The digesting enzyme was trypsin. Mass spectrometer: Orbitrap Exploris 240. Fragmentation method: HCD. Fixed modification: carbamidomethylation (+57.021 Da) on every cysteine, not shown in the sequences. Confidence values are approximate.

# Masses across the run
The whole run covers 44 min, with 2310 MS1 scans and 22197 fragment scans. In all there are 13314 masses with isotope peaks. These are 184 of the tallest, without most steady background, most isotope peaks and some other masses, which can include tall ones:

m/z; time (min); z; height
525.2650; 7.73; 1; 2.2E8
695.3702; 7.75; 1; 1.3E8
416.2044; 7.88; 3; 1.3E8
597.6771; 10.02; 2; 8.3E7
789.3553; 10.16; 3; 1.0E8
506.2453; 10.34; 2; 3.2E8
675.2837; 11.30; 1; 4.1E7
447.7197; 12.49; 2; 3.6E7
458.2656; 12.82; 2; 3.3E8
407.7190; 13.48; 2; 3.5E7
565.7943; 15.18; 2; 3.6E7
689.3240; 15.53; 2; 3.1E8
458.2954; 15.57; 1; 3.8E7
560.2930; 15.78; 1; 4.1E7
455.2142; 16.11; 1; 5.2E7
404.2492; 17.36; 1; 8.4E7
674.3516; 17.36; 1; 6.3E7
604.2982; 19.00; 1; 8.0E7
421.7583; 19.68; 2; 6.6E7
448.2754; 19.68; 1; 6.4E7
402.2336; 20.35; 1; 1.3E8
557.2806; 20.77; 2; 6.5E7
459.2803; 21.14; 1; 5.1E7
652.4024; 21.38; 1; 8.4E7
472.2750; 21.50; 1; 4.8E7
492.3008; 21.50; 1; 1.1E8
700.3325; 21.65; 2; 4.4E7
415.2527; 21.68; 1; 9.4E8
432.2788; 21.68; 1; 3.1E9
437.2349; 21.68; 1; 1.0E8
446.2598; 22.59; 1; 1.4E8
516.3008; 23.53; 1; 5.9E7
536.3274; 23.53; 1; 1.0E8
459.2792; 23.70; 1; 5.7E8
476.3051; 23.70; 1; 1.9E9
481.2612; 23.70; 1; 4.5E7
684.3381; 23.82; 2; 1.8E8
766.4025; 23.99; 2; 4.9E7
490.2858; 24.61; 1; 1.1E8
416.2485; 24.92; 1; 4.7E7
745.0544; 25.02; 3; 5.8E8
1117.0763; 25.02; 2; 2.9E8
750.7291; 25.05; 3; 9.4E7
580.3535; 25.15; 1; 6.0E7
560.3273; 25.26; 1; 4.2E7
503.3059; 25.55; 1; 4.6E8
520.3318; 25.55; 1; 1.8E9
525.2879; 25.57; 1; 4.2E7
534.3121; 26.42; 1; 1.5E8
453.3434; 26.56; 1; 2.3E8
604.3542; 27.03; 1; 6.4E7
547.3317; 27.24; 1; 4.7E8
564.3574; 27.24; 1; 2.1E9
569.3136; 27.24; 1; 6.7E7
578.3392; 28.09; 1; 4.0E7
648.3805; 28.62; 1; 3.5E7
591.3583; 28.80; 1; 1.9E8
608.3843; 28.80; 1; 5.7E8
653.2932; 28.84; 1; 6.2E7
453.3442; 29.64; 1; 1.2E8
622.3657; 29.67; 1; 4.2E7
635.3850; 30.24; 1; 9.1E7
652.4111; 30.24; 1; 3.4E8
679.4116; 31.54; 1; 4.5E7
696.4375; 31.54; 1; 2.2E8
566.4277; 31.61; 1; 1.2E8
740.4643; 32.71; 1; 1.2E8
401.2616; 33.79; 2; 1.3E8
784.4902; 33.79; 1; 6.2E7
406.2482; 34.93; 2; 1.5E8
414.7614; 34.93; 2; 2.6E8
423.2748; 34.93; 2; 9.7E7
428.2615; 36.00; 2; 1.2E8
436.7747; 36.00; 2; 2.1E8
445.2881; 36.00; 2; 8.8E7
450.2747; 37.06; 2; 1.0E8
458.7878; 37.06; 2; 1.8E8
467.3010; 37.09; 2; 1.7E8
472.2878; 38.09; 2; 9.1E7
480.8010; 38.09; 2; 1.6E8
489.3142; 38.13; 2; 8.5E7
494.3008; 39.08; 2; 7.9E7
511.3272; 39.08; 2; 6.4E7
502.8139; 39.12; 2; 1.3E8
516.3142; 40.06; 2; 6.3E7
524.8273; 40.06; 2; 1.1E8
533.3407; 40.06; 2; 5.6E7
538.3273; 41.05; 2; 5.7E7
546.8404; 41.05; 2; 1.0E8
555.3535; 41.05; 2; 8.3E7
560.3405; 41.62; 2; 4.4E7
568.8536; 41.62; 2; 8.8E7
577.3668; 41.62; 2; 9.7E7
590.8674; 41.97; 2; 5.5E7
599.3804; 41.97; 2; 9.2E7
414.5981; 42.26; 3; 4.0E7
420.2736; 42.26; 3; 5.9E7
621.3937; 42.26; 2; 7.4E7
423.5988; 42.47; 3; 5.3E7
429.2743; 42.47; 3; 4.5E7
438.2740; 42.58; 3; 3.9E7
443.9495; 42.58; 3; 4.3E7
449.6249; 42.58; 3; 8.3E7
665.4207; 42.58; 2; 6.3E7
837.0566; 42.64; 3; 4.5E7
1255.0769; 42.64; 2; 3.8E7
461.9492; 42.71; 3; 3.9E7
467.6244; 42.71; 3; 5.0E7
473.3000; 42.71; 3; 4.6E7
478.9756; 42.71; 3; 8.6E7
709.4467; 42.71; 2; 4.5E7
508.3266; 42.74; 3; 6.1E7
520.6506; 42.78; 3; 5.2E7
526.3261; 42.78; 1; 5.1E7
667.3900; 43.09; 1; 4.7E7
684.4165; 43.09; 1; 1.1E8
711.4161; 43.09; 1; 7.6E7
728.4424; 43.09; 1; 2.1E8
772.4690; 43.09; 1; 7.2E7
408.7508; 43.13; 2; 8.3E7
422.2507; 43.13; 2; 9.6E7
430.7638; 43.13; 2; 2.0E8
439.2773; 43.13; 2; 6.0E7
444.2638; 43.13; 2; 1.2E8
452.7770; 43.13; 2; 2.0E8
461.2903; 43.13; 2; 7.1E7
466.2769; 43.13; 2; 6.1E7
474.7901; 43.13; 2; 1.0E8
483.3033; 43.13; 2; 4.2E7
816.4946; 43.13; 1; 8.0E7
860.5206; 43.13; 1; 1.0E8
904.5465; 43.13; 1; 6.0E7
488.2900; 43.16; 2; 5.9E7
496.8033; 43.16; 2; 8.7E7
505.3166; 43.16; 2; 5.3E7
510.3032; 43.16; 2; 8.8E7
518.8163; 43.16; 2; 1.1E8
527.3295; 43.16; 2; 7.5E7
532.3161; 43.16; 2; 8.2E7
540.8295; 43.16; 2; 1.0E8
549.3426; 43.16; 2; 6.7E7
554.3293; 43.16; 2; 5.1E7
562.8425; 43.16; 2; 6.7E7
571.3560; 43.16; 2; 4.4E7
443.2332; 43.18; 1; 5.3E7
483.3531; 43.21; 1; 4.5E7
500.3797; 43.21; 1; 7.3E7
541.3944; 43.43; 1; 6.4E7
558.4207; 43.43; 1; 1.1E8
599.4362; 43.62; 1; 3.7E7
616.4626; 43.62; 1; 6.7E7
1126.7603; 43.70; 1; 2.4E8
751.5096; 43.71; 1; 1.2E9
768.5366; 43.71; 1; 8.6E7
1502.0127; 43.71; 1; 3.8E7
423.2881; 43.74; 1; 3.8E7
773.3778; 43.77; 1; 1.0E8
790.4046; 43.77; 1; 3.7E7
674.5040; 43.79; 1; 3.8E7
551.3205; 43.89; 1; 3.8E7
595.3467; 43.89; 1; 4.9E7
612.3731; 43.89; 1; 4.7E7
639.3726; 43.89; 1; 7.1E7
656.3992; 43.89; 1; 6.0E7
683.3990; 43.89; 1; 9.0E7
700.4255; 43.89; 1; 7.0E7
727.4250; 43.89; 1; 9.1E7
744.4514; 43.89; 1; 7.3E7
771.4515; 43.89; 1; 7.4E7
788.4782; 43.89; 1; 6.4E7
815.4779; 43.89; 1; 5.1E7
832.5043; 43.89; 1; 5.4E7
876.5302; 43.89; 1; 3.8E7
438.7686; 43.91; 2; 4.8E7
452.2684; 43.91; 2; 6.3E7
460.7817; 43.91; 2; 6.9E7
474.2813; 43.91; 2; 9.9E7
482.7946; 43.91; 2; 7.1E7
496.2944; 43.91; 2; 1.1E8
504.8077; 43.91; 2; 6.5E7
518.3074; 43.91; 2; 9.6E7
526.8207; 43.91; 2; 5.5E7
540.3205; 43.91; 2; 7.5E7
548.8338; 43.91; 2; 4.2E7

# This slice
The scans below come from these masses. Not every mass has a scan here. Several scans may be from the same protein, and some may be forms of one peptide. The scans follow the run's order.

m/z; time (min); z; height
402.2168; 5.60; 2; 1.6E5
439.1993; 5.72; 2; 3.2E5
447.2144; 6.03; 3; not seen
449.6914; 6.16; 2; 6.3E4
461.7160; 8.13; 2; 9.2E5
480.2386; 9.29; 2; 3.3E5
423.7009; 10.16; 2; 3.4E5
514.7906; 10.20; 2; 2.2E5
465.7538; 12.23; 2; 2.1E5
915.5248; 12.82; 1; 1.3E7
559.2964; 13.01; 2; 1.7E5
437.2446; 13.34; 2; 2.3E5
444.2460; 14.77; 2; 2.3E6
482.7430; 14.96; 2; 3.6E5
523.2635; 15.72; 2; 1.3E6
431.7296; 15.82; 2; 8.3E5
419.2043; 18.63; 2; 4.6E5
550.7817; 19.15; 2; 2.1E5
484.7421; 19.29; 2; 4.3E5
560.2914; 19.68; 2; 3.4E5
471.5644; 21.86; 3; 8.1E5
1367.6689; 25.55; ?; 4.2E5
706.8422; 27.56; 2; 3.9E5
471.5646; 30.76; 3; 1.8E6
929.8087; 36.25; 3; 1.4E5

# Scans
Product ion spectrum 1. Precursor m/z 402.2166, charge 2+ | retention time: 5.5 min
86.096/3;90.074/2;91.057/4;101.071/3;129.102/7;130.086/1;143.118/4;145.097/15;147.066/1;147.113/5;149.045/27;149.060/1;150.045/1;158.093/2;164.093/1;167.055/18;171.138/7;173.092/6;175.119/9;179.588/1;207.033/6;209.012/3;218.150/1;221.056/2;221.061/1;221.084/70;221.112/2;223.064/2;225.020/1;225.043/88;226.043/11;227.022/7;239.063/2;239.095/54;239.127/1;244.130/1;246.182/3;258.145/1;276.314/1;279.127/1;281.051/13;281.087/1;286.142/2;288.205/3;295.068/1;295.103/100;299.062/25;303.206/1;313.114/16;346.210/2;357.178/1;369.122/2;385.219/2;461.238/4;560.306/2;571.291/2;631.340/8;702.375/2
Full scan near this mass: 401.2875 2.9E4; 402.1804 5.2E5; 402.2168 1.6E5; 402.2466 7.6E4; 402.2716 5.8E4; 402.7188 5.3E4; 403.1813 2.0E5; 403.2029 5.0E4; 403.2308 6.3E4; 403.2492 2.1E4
Labelled peaks:
a2: 145.10
y6: 631.34
y1-H2O: 129.10
b2: 173.09
y1: 147.11
y4: 461.24
immonium Q: 101.07
y5: 560.31
y7: 702.38
y3: 346.21
b3: 244.13
y2-NH3: 258.15
y1-NH3: 130.09
Rank 1: TAAVDAQK
Conf.: high
Next best: nothing close

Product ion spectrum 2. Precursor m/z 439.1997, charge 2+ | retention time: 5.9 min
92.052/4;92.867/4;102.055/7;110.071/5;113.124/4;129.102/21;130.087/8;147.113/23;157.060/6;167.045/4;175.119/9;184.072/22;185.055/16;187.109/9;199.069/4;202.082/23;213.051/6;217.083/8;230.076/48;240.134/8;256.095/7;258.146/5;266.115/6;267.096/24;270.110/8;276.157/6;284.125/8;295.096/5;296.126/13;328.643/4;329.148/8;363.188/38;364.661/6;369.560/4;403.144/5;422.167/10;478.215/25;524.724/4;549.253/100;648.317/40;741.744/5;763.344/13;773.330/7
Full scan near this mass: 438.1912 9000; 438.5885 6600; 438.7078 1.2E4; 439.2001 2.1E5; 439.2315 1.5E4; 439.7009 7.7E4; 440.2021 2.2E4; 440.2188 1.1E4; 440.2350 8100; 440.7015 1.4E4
Labelled peaks:
y5: 549.25
b2: 230.08
y6: 648.32
y3: 363.19
y4: 478.22
y1: 147.11
a2: 202.08
y1-H2O: 129.10
y7: 763.34
internal-SE: 217.08
b3: 329.15
y1-NH3: 130.09
immonium E: 102.06
b2-NH3: 213.05
y2: 276.16
y2-H2O: 258.15
internal-ADSE: 403.14
Rank 1: NDVADSEK
Conf.: very high
Next best: nothing close

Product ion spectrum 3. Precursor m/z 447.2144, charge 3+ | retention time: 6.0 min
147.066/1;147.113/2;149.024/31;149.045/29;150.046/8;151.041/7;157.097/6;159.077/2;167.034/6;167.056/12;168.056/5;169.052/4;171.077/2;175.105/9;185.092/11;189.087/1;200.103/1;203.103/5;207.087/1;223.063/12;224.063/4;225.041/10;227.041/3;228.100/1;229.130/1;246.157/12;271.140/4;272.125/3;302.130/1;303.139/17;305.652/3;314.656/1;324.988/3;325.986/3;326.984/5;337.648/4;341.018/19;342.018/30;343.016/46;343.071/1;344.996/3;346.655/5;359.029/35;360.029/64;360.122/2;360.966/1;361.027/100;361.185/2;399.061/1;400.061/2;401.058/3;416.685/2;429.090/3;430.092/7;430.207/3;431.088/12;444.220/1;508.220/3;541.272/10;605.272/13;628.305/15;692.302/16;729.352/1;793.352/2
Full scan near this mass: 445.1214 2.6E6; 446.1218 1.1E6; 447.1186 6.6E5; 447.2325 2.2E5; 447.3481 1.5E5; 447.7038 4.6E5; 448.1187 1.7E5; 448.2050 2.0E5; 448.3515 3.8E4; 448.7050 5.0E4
Labelled peaks:
y5++: 303.14
y6: 692.30
y6-CH4SO: 628.31
y5: 605.27
y2: 246.16
b2-H2O: 185.09
y5-CH4SO: 541.27
a2: 175.11
b2: 203.10
y6++: 346.66
y6-H2O++: 337.65
y5-CH4SO++: 271.14
b3-H2O: 272.13
y4: 508.22
y3: 361.19
y7: 793.35
y2-NH3: 229.13
y6-CH4SO++: 314.66
y4-CH4SO: 444.22
y7-CH4SO: 729.35
Rank 1: TTSRTTSPM[+15.9949]DAR
Conf.: very high
Next best: nothing close

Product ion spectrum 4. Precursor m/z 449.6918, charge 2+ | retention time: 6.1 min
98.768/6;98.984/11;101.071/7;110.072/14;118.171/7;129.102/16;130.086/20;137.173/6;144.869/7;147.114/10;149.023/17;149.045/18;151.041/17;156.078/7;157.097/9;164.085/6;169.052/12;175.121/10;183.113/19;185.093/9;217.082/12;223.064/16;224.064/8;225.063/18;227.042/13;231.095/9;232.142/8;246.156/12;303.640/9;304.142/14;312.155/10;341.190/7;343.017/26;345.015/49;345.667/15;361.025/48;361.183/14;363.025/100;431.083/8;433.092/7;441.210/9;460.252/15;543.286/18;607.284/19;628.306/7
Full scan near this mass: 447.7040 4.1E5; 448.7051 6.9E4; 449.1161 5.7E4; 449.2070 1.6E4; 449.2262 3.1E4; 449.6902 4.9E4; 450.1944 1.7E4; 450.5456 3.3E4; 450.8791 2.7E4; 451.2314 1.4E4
Labelled peaks:
y5: 607.28
y5-CH4SO: 543.29
y4: 460.25
y3: 361.18
y5++: 304.14
y1: 175.12
y2: 232.14
Rank 1: GSM[+15.9949]M[+15.9949]VEGR
Conf.: high
Next best: nothing close

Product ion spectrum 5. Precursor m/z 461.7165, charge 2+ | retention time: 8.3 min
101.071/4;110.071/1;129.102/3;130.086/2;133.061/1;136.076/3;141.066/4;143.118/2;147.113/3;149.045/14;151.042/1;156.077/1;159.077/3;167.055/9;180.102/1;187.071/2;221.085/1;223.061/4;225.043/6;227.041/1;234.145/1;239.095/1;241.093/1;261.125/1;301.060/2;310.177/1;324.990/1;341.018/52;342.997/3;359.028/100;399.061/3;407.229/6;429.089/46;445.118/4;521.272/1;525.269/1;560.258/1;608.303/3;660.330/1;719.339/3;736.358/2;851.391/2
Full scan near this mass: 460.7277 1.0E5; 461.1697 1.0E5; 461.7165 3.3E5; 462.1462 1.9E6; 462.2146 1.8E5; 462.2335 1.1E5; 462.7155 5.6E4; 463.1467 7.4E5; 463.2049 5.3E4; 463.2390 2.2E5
Labelled peaks:
y3: 407.23
immonium Q: 101.07
y1: 147.11
y6-NH3: 719.34
y1-H2O: 129.10
y5: 608.30
a2: 159.08
immonium Y: 136.08
y6: 736.36
b2: 187.07
y1-NH3: 130.09
y7: 851.39
y4: 521.27
y2: 310.18
Rank 1: ADQSNPYK
Conf.: high
Next best: nothing close

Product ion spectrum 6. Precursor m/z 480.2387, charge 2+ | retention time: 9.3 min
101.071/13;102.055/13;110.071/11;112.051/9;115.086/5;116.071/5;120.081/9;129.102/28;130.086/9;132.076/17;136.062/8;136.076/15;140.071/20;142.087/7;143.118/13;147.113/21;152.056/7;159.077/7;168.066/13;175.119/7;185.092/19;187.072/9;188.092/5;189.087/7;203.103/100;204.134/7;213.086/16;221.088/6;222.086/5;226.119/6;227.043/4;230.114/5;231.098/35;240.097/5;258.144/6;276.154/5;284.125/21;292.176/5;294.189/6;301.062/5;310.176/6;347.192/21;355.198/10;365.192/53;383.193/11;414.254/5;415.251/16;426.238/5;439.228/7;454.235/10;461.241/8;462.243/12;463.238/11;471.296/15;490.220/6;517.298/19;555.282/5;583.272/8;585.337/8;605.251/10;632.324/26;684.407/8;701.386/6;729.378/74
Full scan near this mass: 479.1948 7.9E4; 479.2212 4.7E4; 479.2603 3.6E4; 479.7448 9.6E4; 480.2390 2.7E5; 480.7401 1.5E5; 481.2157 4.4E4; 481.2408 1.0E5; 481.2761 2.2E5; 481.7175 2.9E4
Labelled peaks:
a2: 203.10
y7: 729.38
y7++: 365.19
b2: 231.10
y1-H2O: 129.10
y6: 632.32
internal-PDA: 284.13
y1: 147.11
y3: 347.19
y5: 517.30
b2-H2O: 213.09
immonium E: 102.06
internal-PDAV: 383.19
y1-NH3: 130.09
internal-DA: 187.07
internal-PDAVAE: 583.27
internal-DA-CO: 159.08
y2-H2O: 258.14
y2: 276.15
Rank 1: TEPDAVAEK
Conf.: very high
Next best: nothing close

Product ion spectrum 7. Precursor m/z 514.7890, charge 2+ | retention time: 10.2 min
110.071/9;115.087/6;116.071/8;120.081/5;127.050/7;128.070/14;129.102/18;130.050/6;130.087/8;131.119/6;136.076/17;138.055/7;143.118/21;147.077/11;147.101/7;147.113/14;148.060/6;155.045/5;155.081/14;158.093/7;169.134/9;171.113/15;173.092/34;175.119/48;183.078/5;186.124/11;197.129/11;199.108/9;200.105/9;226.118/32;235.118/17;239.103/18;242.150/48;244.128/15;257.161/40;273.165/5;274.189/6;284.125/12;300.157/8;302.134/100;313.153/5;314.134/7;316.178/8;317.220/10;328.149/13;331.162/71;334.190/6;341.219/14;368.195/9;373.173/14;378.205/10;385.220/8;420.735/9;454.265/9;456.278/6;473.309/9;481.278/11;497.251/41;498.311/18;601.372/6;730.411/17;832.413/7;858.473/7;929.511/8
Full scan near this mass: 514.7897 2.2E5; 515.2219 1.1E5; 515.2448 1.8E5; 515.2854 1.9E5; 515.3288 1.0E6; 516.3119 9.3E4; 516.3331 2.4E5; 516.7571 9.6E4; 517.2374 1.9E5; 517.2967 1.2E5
Labelled peaks:
a2: 143.12
y1-H2O: 129.10
y7: 730.41
b2: 171.11
y1: 147.11
y3: 317.22
y5: 473.31
y8-H2O++: 420.74
y9: 929.51
y1-NH3: 130.09
y8: 858.47
y6: 601.37
y5-NH3: 456.28
Rank 1: VAQEQGVAVK
Conf.: high
Next best: nothing close

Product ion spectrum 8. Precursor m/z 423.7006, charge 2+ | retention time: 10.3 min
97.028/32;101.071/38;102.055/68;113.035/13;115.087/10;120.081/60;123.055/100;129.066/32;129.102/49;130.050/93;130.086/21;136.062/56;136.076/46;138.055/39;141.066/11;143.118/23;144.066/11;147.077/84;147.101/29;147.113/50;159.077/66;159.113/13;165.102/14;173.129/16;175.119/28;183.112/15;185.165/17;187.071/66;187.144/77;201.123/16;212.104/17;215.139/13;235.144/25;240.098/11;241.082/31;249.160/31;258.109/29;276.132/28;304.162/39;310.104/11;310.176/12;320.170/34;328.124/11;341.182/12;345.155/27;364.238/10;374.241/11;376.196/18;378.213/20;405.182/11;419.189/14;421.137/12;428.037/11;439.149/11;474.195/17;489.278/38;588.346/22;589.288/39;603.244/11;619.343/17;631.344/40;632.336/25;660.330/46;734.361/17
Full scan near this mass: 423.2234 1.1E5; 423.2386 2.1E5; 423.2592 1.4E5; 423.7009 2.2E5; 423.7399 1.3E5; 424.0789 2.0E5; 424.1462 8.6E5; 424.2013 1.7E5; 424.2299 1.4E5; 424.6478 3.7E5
Labelled peaks:
immonium E: 102.06
a2: 159.08
b2: 187.07
y6: 660.33
y2: 304.16
b3: 258.11
y1: 175.12
y3: 419.19
b3-H2O: 240.10
Rank 1: DAAGIDER
Conf.: very high
Next best: nothing close

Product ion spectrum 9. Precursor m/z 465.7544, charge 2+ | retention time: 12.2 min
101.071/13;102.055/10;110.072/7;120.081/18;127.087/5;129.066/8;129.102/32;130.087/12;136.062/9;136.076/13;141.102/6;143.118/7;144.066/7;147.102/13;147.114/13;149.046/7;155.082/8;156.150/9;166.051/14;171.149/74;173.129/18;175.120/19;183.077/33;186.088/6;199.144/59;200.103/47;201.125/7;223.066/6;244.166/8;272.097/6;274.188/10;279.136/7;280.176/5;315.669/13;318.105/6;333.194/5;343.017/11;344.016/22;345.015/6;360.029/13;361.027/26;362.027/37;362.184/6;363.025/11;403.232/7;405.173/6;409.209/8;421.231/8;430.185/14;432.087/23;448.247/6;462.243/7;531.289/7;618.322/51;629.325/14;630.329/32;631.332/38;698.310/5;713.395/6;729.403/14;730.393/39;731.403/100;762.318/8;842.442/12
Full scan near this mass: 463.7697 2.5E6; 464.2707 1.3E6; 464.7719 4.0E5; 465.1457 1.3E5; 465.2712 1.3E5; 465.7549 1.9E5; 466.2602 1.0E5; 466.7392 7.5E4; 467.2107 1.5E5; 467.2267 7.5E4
Labelled peaks:
y6: 731.40
y5: 618.32
b2: 200.10
b2-NH3: 183.08
y1: 175.12
immonium Q: 101.07
y7-NH3: 842.44
y2: 274.19
immonium E: 102.06
y7-H2O++: 421.23
y4: 531.29
y3: 403.23
y6-H2O: 713.40
Rank 1: AQLSQEVR
Conf.: very high
Next best: nothing close

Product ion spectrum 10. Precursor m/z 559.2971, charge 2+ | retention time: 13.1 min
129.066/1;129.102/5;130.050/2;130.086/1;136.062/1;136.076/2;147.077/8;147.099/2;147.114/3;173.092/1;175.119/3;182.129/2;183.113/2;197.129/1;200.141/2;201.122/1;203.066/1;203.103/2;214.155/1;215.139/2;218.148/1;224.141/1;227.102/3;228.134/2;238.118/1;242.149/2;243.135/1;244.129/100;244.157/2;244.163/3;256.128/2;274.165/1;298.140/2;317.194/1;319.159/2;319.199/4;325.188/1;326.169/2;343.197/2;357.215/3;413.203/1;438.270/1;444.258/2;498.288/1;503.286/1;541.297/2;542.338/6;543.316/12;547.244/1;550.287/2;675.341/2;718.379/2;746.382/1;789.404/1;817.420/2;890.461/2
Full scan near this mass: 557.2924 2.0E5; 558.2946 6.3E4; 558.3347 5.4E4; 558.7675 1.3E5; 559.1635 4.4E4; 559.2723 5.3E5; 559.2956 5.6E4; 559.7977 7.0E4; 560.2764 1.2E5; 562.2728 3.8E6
Labelled peaks:
y2-H2O: 244.13
y1-H2O: 129.10
y1: 147.11
y9: 890.46
a2: 200.14
internal-VT-H2O: 183.11
b2: 228.13
internal-AIG: 242.15
precursor-H2O++: 550.29
y3: 319.16
y7: 718.38
internal-VT: 201.12
y1-NH3: 130.09
y5-H2O++: 243.14
y8: 789.40
internal-TA: 173.09
y5: 503.29
Rank 1: QVTASQAIGDK
Conf.: very high
Next best: nothing close

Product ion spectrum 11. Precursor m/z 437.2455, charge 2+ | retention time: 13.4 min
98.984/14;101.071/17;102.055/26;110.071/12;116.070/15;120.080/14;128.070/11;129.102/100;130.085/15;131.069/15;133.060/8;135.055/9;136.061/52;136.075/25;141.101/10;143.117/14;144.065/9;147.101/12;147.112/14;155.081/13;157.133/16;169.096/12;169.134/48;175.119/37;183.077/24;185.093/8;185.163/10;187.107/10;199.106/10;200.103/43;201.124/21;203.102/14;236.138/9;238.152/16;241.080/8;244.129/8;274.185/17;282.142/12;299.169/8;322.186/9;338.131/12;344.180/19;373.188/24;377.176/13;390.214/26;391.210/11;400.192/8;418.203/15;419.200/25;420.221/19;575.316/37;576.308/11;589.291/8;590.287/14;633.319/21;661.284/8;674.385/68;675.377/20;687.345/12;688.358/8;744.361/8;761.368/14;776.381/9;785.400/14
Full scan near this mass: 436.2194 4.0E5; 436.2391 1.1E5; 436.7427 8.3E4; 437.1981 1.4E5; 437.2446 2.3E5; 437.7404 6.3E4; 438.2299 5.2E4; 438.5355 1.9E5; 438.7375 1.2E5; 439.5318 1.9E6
Labelled peaks:
y6: 674.39
b2: 200.10
y5: 575.32
y1: 175.12
immonium E: 102.06
b2-NH3: 183.08
immonium Q: 101.07
b3-NH3: 282.14
b3: 299.17
Rank 1: AQVSELAR
Conf.: high
Next best: nothing close

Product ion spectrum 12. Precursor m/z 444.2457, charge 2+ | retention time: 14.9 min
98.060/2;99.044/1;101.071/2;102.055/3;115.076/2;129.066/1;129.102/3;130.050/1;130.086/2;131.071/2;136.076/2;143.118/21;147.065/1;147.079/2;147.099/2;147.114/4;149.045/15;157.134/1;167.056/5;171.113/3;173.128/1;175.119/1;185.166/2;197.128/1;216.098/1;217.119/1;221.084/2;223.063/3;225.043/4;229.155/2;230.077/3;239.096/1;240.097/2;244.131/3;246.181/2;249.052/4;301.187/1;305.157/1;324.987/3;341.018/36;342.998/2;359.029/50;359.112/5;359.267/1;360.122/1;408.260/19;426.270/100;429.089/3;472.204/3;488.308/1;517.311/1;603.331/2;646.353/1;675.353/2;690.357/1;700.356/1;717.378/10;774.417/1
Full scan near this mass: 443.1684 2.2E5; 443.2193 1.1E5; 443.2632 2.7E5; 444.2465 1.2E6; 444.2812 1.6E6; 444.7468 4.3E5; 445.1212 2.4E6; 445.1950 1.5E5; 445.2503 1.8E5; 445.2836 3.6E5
Labelled peaks:
a2: 143.12
y6: 717.38
y1: 147.11
b2: 171.11
y1-H2O: 129.10
immonium E: 102.06
y2: 246.18
y2-NH3: 229.16
y1-NH3: 130.09
y5: 603.33
y4: 488.31
y3: 359.27
y6-NH3: 700.36
Rank 1: AVNDELVK
Conf.: high
Next best: nothing close

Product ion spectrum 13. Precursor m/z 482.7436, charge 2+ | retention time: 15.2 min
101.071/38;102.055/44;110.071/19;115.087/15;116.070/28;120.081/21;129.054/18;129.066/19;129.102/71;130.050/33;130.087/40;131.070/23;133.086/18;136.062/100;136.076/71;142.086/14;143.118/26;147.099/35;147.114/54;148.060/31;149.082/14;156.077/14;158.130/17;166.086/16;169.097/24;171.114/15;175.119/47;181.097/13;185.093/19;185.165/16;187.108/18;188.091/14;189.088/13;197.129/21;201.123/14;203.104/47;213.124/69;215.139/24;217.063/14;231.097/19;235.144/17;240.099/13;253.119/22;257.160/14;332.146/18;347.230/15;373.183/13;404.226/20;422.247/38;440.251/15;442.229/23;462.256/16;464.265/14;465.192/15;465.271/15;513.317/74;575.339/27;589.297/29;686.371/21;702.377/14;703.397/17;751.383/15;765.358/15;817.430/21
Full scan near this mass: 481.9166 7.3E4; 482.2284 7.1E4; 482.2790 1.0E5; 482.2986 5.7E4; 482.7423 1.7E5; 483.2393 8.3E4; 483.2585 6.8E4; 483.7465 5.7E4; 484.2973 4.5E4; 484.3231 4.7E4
Labelled peaks:
y1-H2O: 129.10
y1: 147.11
y1-NH3: 130.09
immonium Q: 101.07
y5: 575.34
y6-NH3: 686.37
y7: 817.43
y6: 703.40
y4: 462.26
y3: 347.23
Rank 1: M[+15.9949]NQLDSIK
Conf.: high
Next best: nothing close

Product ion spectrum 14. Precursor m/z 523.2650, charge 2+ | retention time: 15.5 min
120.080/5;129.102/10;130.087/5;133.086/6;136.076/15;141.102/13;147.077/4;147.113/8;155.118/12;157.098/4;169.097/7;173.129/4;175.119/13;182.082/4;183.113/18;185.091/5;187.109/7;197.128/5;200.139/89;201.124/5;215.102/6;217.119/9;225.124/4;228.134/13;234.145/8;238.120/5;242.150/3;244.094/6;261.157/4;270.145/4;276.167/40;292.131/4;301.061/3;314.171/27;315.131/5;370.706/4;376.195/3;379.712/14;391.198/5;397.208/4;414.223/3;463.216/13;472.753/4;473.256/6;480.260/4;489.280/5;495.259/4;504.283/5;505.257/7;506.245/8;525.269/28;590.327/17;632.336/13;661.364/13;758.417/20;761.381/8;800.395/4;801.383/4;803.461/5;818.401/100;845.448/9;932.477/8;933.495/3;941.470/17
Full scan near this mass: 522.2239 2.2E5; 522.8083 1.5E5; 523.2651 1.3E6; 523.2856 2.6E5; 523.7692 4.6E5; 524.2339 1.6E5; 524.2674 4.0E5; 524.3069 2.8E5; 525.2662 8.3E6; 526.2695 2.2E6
Labelled peaks:
y7: 818.40
a2: 200.14
y2: 276.17
y5: 632.34
b2: 228.13
y1: 175.12
y6: 761.38
y3: 391.20
internal-GEQ: 315.13
y4: 504.28
y7-NH3: 801.38
y7-H2O: 800.40
internal-QI: 242.15
Rank 1: NIGEQIDTR
Conf.: very high
Next best: nothing close
Likely co-fragmented peptide: LSSPATLNSR (2+, m/z 523.29): b2 201.12, y3 376.20, y4 489.28, y5 590.33, y6 661.36, y7 758.42, y8 845.45, y9 932.48

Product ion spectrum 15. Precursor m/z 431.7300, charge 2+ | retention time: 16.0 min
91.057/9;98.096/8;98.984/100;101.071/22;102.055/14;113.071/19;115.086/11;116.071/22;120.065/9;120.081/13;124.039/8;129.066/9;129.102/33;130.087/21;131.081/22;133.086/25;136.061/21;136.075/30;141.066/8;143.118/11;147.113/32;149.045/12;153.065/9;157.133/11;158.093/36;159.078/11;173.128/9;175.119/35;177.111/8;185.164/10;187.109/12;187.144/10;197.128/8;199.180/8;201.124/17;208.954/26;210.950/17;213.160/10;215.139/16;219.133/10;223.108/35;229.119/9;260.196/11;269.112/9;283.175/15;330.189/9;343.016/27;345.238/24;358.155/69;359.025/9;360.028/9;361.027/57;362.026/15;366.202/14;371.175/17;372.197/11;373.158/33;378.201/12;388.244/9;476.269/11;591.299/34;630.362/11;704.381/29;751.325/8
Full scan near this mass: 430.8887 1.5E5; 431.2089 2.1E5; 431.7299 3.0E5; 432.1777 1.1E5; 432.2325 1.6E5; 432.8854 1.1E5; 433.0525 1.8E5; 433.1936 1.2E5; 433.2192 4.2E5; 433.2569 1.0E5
Labelled peaks:
y5: 591.30
y1-H2O: 129.10
y1: 147.11
y6: 704.38
a2: 131.08
y1-NH3: 130.09
immonium E: 102.06
b2: 159.08
y2: 260.20
y4: 476.27
b2-H2O: 141.07
Rank 1: GTLDESLK
Conf.: high
Next best: nothing close

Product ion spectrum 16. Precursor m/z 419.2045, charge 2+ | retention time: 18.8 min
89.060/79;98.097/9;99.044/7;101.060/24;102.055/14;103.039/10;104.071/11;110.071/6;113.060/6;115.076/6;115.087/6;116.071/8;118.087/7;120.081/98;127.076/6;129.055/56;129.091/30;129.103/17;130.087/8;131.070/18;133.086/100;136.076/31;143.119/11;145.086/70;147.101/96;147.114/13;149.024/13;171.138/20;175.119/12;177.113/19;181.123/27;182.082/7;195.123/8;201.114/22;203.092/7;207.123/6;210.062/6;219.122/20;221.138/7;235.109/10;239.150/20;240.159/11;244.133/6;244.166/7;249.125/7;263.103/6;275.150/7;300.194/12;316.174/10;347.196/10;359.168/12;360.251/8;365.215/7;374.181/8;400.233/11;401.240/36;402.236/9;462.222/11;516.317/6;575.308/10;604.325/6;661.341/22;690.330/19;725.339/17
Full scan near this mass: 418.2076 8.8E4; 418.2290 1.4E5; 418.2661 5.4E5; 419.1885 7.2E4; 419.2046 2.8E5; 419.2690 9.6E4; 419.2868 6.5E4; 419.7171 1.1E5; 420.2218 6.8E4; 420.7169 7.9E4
Labelled peaks:
immonium F: 120.08
y6: 690.33
y1-H2O: 129.10
immonium E: 102.06
y1: 147.11
y4: 462.22
a2: 235.11
y5: 575.31
y3: 347.20
y1-NH3: 130.09
b2: 263.10
Rank 1: FDIDAEK
Conf.: very high
Next best: nothing close

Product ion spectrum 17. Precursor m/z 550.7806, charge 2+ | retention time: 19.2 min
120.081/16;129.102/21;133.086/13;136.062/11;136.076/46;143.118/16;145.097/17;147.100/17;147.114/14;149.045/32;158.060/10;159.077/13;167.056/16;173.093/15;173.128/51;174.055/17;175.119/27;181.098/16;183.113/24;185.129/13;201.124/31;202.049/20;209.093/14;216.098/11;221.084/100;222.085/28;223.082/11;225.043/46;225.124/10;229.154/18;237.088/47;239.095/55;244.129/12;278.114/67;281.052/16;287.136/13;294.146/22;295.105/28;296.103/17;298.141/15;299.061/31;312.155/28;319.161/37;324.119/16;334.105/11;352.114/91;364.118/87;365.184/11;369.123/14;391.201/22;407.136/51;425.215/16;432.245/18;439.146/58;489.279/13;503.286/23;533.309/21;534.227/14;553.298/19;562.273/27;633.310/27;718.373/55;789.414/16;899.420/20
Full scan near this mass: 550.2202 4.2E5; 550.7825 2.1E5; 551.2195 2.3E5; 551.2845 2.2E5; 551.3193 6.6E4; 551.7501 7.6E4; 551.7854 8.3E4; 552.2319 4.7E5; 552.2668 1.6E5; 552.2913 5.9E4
Relative to scan 10, this peptide measures about 17.03 Da lighter. Recurring here: that scan's y1, y3, y5, y7 and y8.
Labelled peaks:
y7: 718.37
y3: 319.16
b3: 312.16
a2: 183.11
y5: 503.29
b3-H2O: 294.15
y1-H2O: 129.10
y4: 432.25
y8: 789.41
y1: 147.11
y2-H2O: 244.13
b4-H2O: 365.18
Rank 1: [-17.0265]-QVTASQAIGDK
Conf.: very high
Next best: nothing close

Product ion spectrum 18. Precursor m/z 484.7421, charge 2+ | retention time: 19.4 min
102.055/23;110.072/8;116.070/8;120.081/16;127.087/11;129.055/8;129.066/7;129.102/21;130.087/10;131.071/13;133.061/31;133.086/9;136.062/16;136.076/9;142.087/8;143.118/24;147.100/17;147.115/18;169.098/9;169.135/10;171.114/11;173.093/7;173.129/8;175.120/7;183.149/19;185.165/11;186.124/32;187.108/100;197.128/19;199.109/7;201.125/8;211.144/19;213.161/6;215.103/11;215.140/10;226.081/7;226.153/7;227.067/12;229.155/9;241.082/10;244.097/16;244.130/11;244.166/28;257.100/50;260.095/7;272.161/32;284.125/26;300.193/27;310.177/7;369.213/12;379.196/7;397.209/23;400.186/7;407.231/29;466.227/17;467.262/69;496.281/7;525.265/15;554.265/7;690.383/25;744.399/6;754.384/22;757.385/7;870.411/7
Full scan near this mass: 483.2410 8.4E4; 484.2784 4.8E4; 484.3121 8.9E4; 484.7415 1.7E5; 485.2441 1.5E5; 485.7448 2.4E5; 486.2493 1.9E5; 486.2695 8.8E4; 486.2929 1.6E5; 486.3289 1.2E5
Labelled peaks:
a2: 187.11
y3: 407.23
internal-VSI: 300.19
b3-H2O: 284.13
y6-CH4SO: 690.38
b4-H2O: 397.21
y6: 754.38
y1-H2O: 129.10
y1: 147.12
b2: 215.10
y1-NH3: 130.09
immonium Y: 136.08
y2: 310.18
y4: 554.27
Rank 1: DVSIM[+15.9949]PYK
Conf.: very high
Next best: nothing close

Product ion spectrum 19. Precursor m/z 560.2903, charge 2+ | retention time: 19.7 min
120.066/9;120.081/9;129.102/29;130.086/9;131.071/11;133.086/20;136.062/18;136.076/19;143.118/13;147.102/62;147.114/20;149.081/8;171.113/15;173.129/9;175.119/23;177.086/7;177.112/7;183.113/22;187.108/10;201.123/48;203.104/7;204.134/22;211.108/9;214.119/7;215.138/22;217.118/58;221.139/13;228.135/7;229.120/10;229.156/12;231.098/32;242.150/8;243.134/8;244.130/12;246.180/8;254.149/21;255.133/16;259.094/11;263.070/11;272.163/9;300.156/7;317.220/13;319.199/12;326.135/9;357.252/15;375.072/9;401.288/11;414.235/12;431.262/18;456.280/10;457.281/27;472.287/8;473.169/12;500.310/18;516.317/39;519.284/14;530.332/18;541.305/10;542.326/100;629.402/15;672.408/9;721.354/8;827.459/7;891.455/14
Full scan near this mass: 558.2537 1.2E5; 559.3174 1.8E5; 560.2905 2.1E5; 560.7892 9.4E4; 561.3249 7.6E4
Labelled peaks:
a2: 201.12
y1-H2O: 129.10
y2: 204.13
y1: 147.11
y5: 530.33
y4: 431.26
y6: 629.40
y8: 891.46
y3: 317.22
y4-NH3: 414.24
b4-H2O: 473.17
b2: 229.12
y2-NH3: 187.11
y1-NH3: 130.09
b2-H2O: 211.11
b3-H2O: 326.14
Rank 1: EVDM[+15.9949]VVNIGK
Conf.: very high
Next best: nothing close

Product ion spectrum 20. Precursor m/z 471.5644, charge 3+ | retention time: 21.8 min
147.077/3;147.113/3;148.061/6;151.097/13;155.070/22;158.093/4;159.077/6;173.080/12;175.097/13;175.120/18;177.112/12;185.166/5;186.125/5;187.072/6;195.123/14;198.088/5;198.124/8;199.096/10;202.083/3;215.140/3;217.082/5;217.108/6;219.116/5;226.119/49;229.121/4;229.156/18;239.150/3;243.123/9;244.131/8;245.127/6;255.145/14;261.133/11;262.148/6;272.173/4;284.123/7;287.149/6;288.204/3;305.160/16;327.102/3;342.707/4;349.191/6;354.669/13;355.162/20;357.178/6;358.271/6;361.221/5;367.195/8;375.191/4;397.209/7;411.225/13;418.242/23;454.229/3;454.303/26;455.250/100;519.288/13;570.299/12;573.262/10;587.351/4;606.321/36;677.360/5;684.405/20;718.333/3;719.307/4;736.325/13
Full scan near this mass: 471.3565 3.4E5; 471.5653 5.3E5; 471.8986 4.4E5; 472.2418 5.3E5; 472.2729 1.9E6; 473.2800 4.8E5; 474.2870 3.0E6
Labelled peaks:
internal-GVS-H2O: 226.12
y6: 606.32
y4: 418.24
y1: 175.12
y5: 519.29
b7: 736.33
y11++: 570.30
b6: 573.26
internal-GVS: 244.13
y2-NH3: 245.13
y2: 262.15
b2: 187.07
a2: 159.08
y3: 361.22
y7: 677.36
y1-NH3: 158.09
b7-NH3: 719.31
Rank 1: ADSKGNYASTGVSR
Conf.: very high
Next best: nothing close

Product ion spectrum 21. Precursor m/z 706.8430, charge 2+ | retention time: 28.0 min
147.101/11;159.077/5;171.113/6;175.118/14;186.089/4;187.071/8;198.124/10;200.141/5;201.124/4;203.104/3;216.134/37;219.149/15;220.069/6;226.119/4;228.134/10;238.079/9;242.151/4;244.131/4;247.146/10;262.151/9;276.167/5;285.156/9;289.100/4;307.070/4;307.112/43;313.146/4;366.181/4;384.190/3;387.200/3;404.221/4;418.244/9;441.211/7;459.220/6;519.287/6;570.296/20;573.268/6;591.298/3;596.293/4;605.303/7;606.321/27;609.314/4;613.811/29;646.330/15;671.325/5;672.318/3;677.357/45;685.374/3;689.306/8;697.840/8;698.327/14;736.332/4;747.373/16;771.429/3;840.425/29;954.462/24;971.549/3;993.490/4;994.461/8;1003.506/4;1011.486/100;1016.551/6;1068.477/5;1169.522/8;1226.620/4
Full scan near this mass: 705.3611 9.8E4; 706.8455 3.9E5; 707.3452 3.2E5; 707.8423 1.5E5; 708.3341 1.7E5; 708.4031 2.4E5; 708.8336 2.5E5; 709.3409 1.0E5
Same neutral mass as scan 20, in a different charge state, but 6 min later. Shared peaks include that scan's b7, y1, y2, y4, y5, y6, y7 and y11++.
Labelled peaks:
y10: 1011.49
y7: 677.36
internal-SK: 216.13
y8: 840.43
y12++: 613.81
y6: 606.32
y9: 954.46
y11++: 570.30
y1: 175.12
precursor-NH3++: 698.33
internal-SK-H2O: 198.12
y2: 262.15
y4: 418.24
b2: 187.07
y10-NH3: 994.46
precursor-H2O++: 697.84
y12-NH3++: 605.30
b5-H2O: 441.21
b6: 573.27
b5: 459.22
y5: 519.29
y13++: 671.33
a2: 159.08
internal-GVS-H2O: 226.12
y10-H2O: 993.49
y12: 1226.62
internal-GVS: 244.13
b7: 736.33
b4-H2O: 384.19
internal-SKGN: 387.20
Rank 1: ADSKGNYASTGVSR
Conf.: very high
Next best: nothing close

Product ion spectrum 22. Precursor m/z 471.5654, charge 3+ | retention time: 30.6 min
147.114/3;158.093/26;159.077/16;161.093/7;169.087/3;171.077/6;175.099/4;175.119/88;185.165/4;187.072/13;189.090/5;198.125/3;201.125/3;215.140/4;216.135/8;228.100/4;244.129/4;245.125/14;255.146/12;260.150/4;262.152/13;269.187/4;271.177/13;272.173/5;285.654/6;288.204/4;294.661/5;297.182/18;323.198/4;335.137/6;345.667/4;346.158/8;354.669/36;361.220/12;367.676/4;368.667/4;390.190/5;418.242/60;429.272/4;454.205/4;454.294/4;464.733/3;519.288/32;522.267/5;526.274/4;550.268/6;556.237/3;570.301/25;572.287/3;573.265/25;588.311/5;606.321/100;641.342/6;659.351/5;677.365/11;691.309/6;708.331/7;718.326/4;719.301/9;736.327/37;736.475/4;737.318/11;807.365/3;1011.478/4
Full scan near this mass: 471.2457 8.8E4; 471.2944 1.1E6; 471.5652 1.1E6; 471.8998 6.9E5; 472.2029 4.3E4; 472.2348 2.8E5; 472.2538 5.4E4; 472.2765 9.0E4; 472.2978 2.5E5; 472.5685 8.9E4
The same neutral mass as scan 21, in a different charge state, but 3 min later. The peaks in common include that scan's y1, y2, y4, y5, y6, y7, y10 and y11++.
Labelled peaks:
y6: 606.32
y1: 175.12
y4: 418.24
b7: 736.33
y5: 519.29
y1-NH3: 158.09
y11++: 570.30
b6: 573.27
a2: 159.08
y2-NH3: 245.13
y2: 262.15
b2: 187.07
y3: 361.22
y7: 677.37
b7-NH3: 719.30
internal-SK: 216.14
a7: 708.33
internal-GNY: 335.14
y6-H2O: 588.31
y6-H2O++: 294.66
y7-H2O: 659.35
y5++: 260.15
b7-H2O: 718.33
internal-GVS: 244.13
b7++: 368.67
y10: 1011.48
internal-SK-H2O: 198.13
b6-NH3: 556.24
b8: 807.37
Rank 1: ADSKGNYASTGVSR
Conf.: very high
Next best: nothing close

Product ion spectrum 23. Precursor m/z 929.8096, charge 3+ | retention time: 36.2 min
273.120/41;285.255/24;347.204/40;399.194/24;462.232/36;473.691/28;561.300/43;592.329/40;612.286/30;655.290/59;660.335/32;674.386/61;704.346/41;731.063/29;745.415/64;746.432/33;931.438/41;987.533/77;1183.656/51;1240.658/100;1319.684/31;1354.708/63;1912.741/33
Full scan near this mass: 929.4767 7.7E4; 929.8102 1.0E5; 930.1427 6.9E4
Labelled peaks:
y12: 1240.66
y9: 987.53
y7: 745.42
y13: 1354.71
y6: 674.39
y11: 1183.66
y5: 561.30
b3: 273.12
y3: 347.20
y11++: 592.33
y4: 462.23
Rank 1: GNTYLTAAEQAQALNGPVNQAIVDTAR at M+1
Conf.: high
Next best: nothing close

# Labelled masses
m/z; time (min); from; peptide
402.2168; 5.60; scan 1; TAAVDAQK
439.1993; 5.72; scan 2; NDVADSEK
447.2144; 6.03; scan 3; TTSRTTSPM[+15.9949]DAR
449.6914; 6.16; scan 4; GSM[+15.9949]M[+15.9949]VEGR
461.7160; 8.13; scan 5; ADQSNPYK
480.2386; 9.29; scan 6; TEPDAVAEK
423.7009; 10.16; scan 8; DAAGIDER
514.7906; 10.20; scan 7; VAQEQGVAVK
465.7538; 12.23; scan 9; AQLSQEVR
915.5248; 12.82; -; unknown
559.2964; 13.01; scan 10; QVTASQAIGDK
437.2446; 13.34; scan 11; AQVSELAR
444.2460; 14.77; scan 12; AVNDELVK
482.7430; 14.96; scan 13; M[+15.9949]NQLDSIK
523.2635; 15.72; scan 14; NIGEQIDTR
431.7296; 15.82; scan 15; GTLDESLK
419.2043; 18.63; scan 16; FDIDAEK
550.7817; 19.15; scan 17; [-17.0265]-QVTASQAIGDK
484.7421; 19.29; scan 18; DVSIM[+15.9949]PYK
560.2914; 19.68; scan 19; EVDM[+15.9949]VVNIGK
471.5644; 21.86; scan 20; ADSKGNYASTGVSR
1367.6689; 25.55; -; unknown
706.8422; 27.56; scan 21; ADSKGNYASTGVSR
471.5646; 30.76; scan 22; ADSKGNYASTGVSR
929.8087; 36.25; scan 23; GNTYLTAAEQAQALNGPVNQAIVDTAR at M+1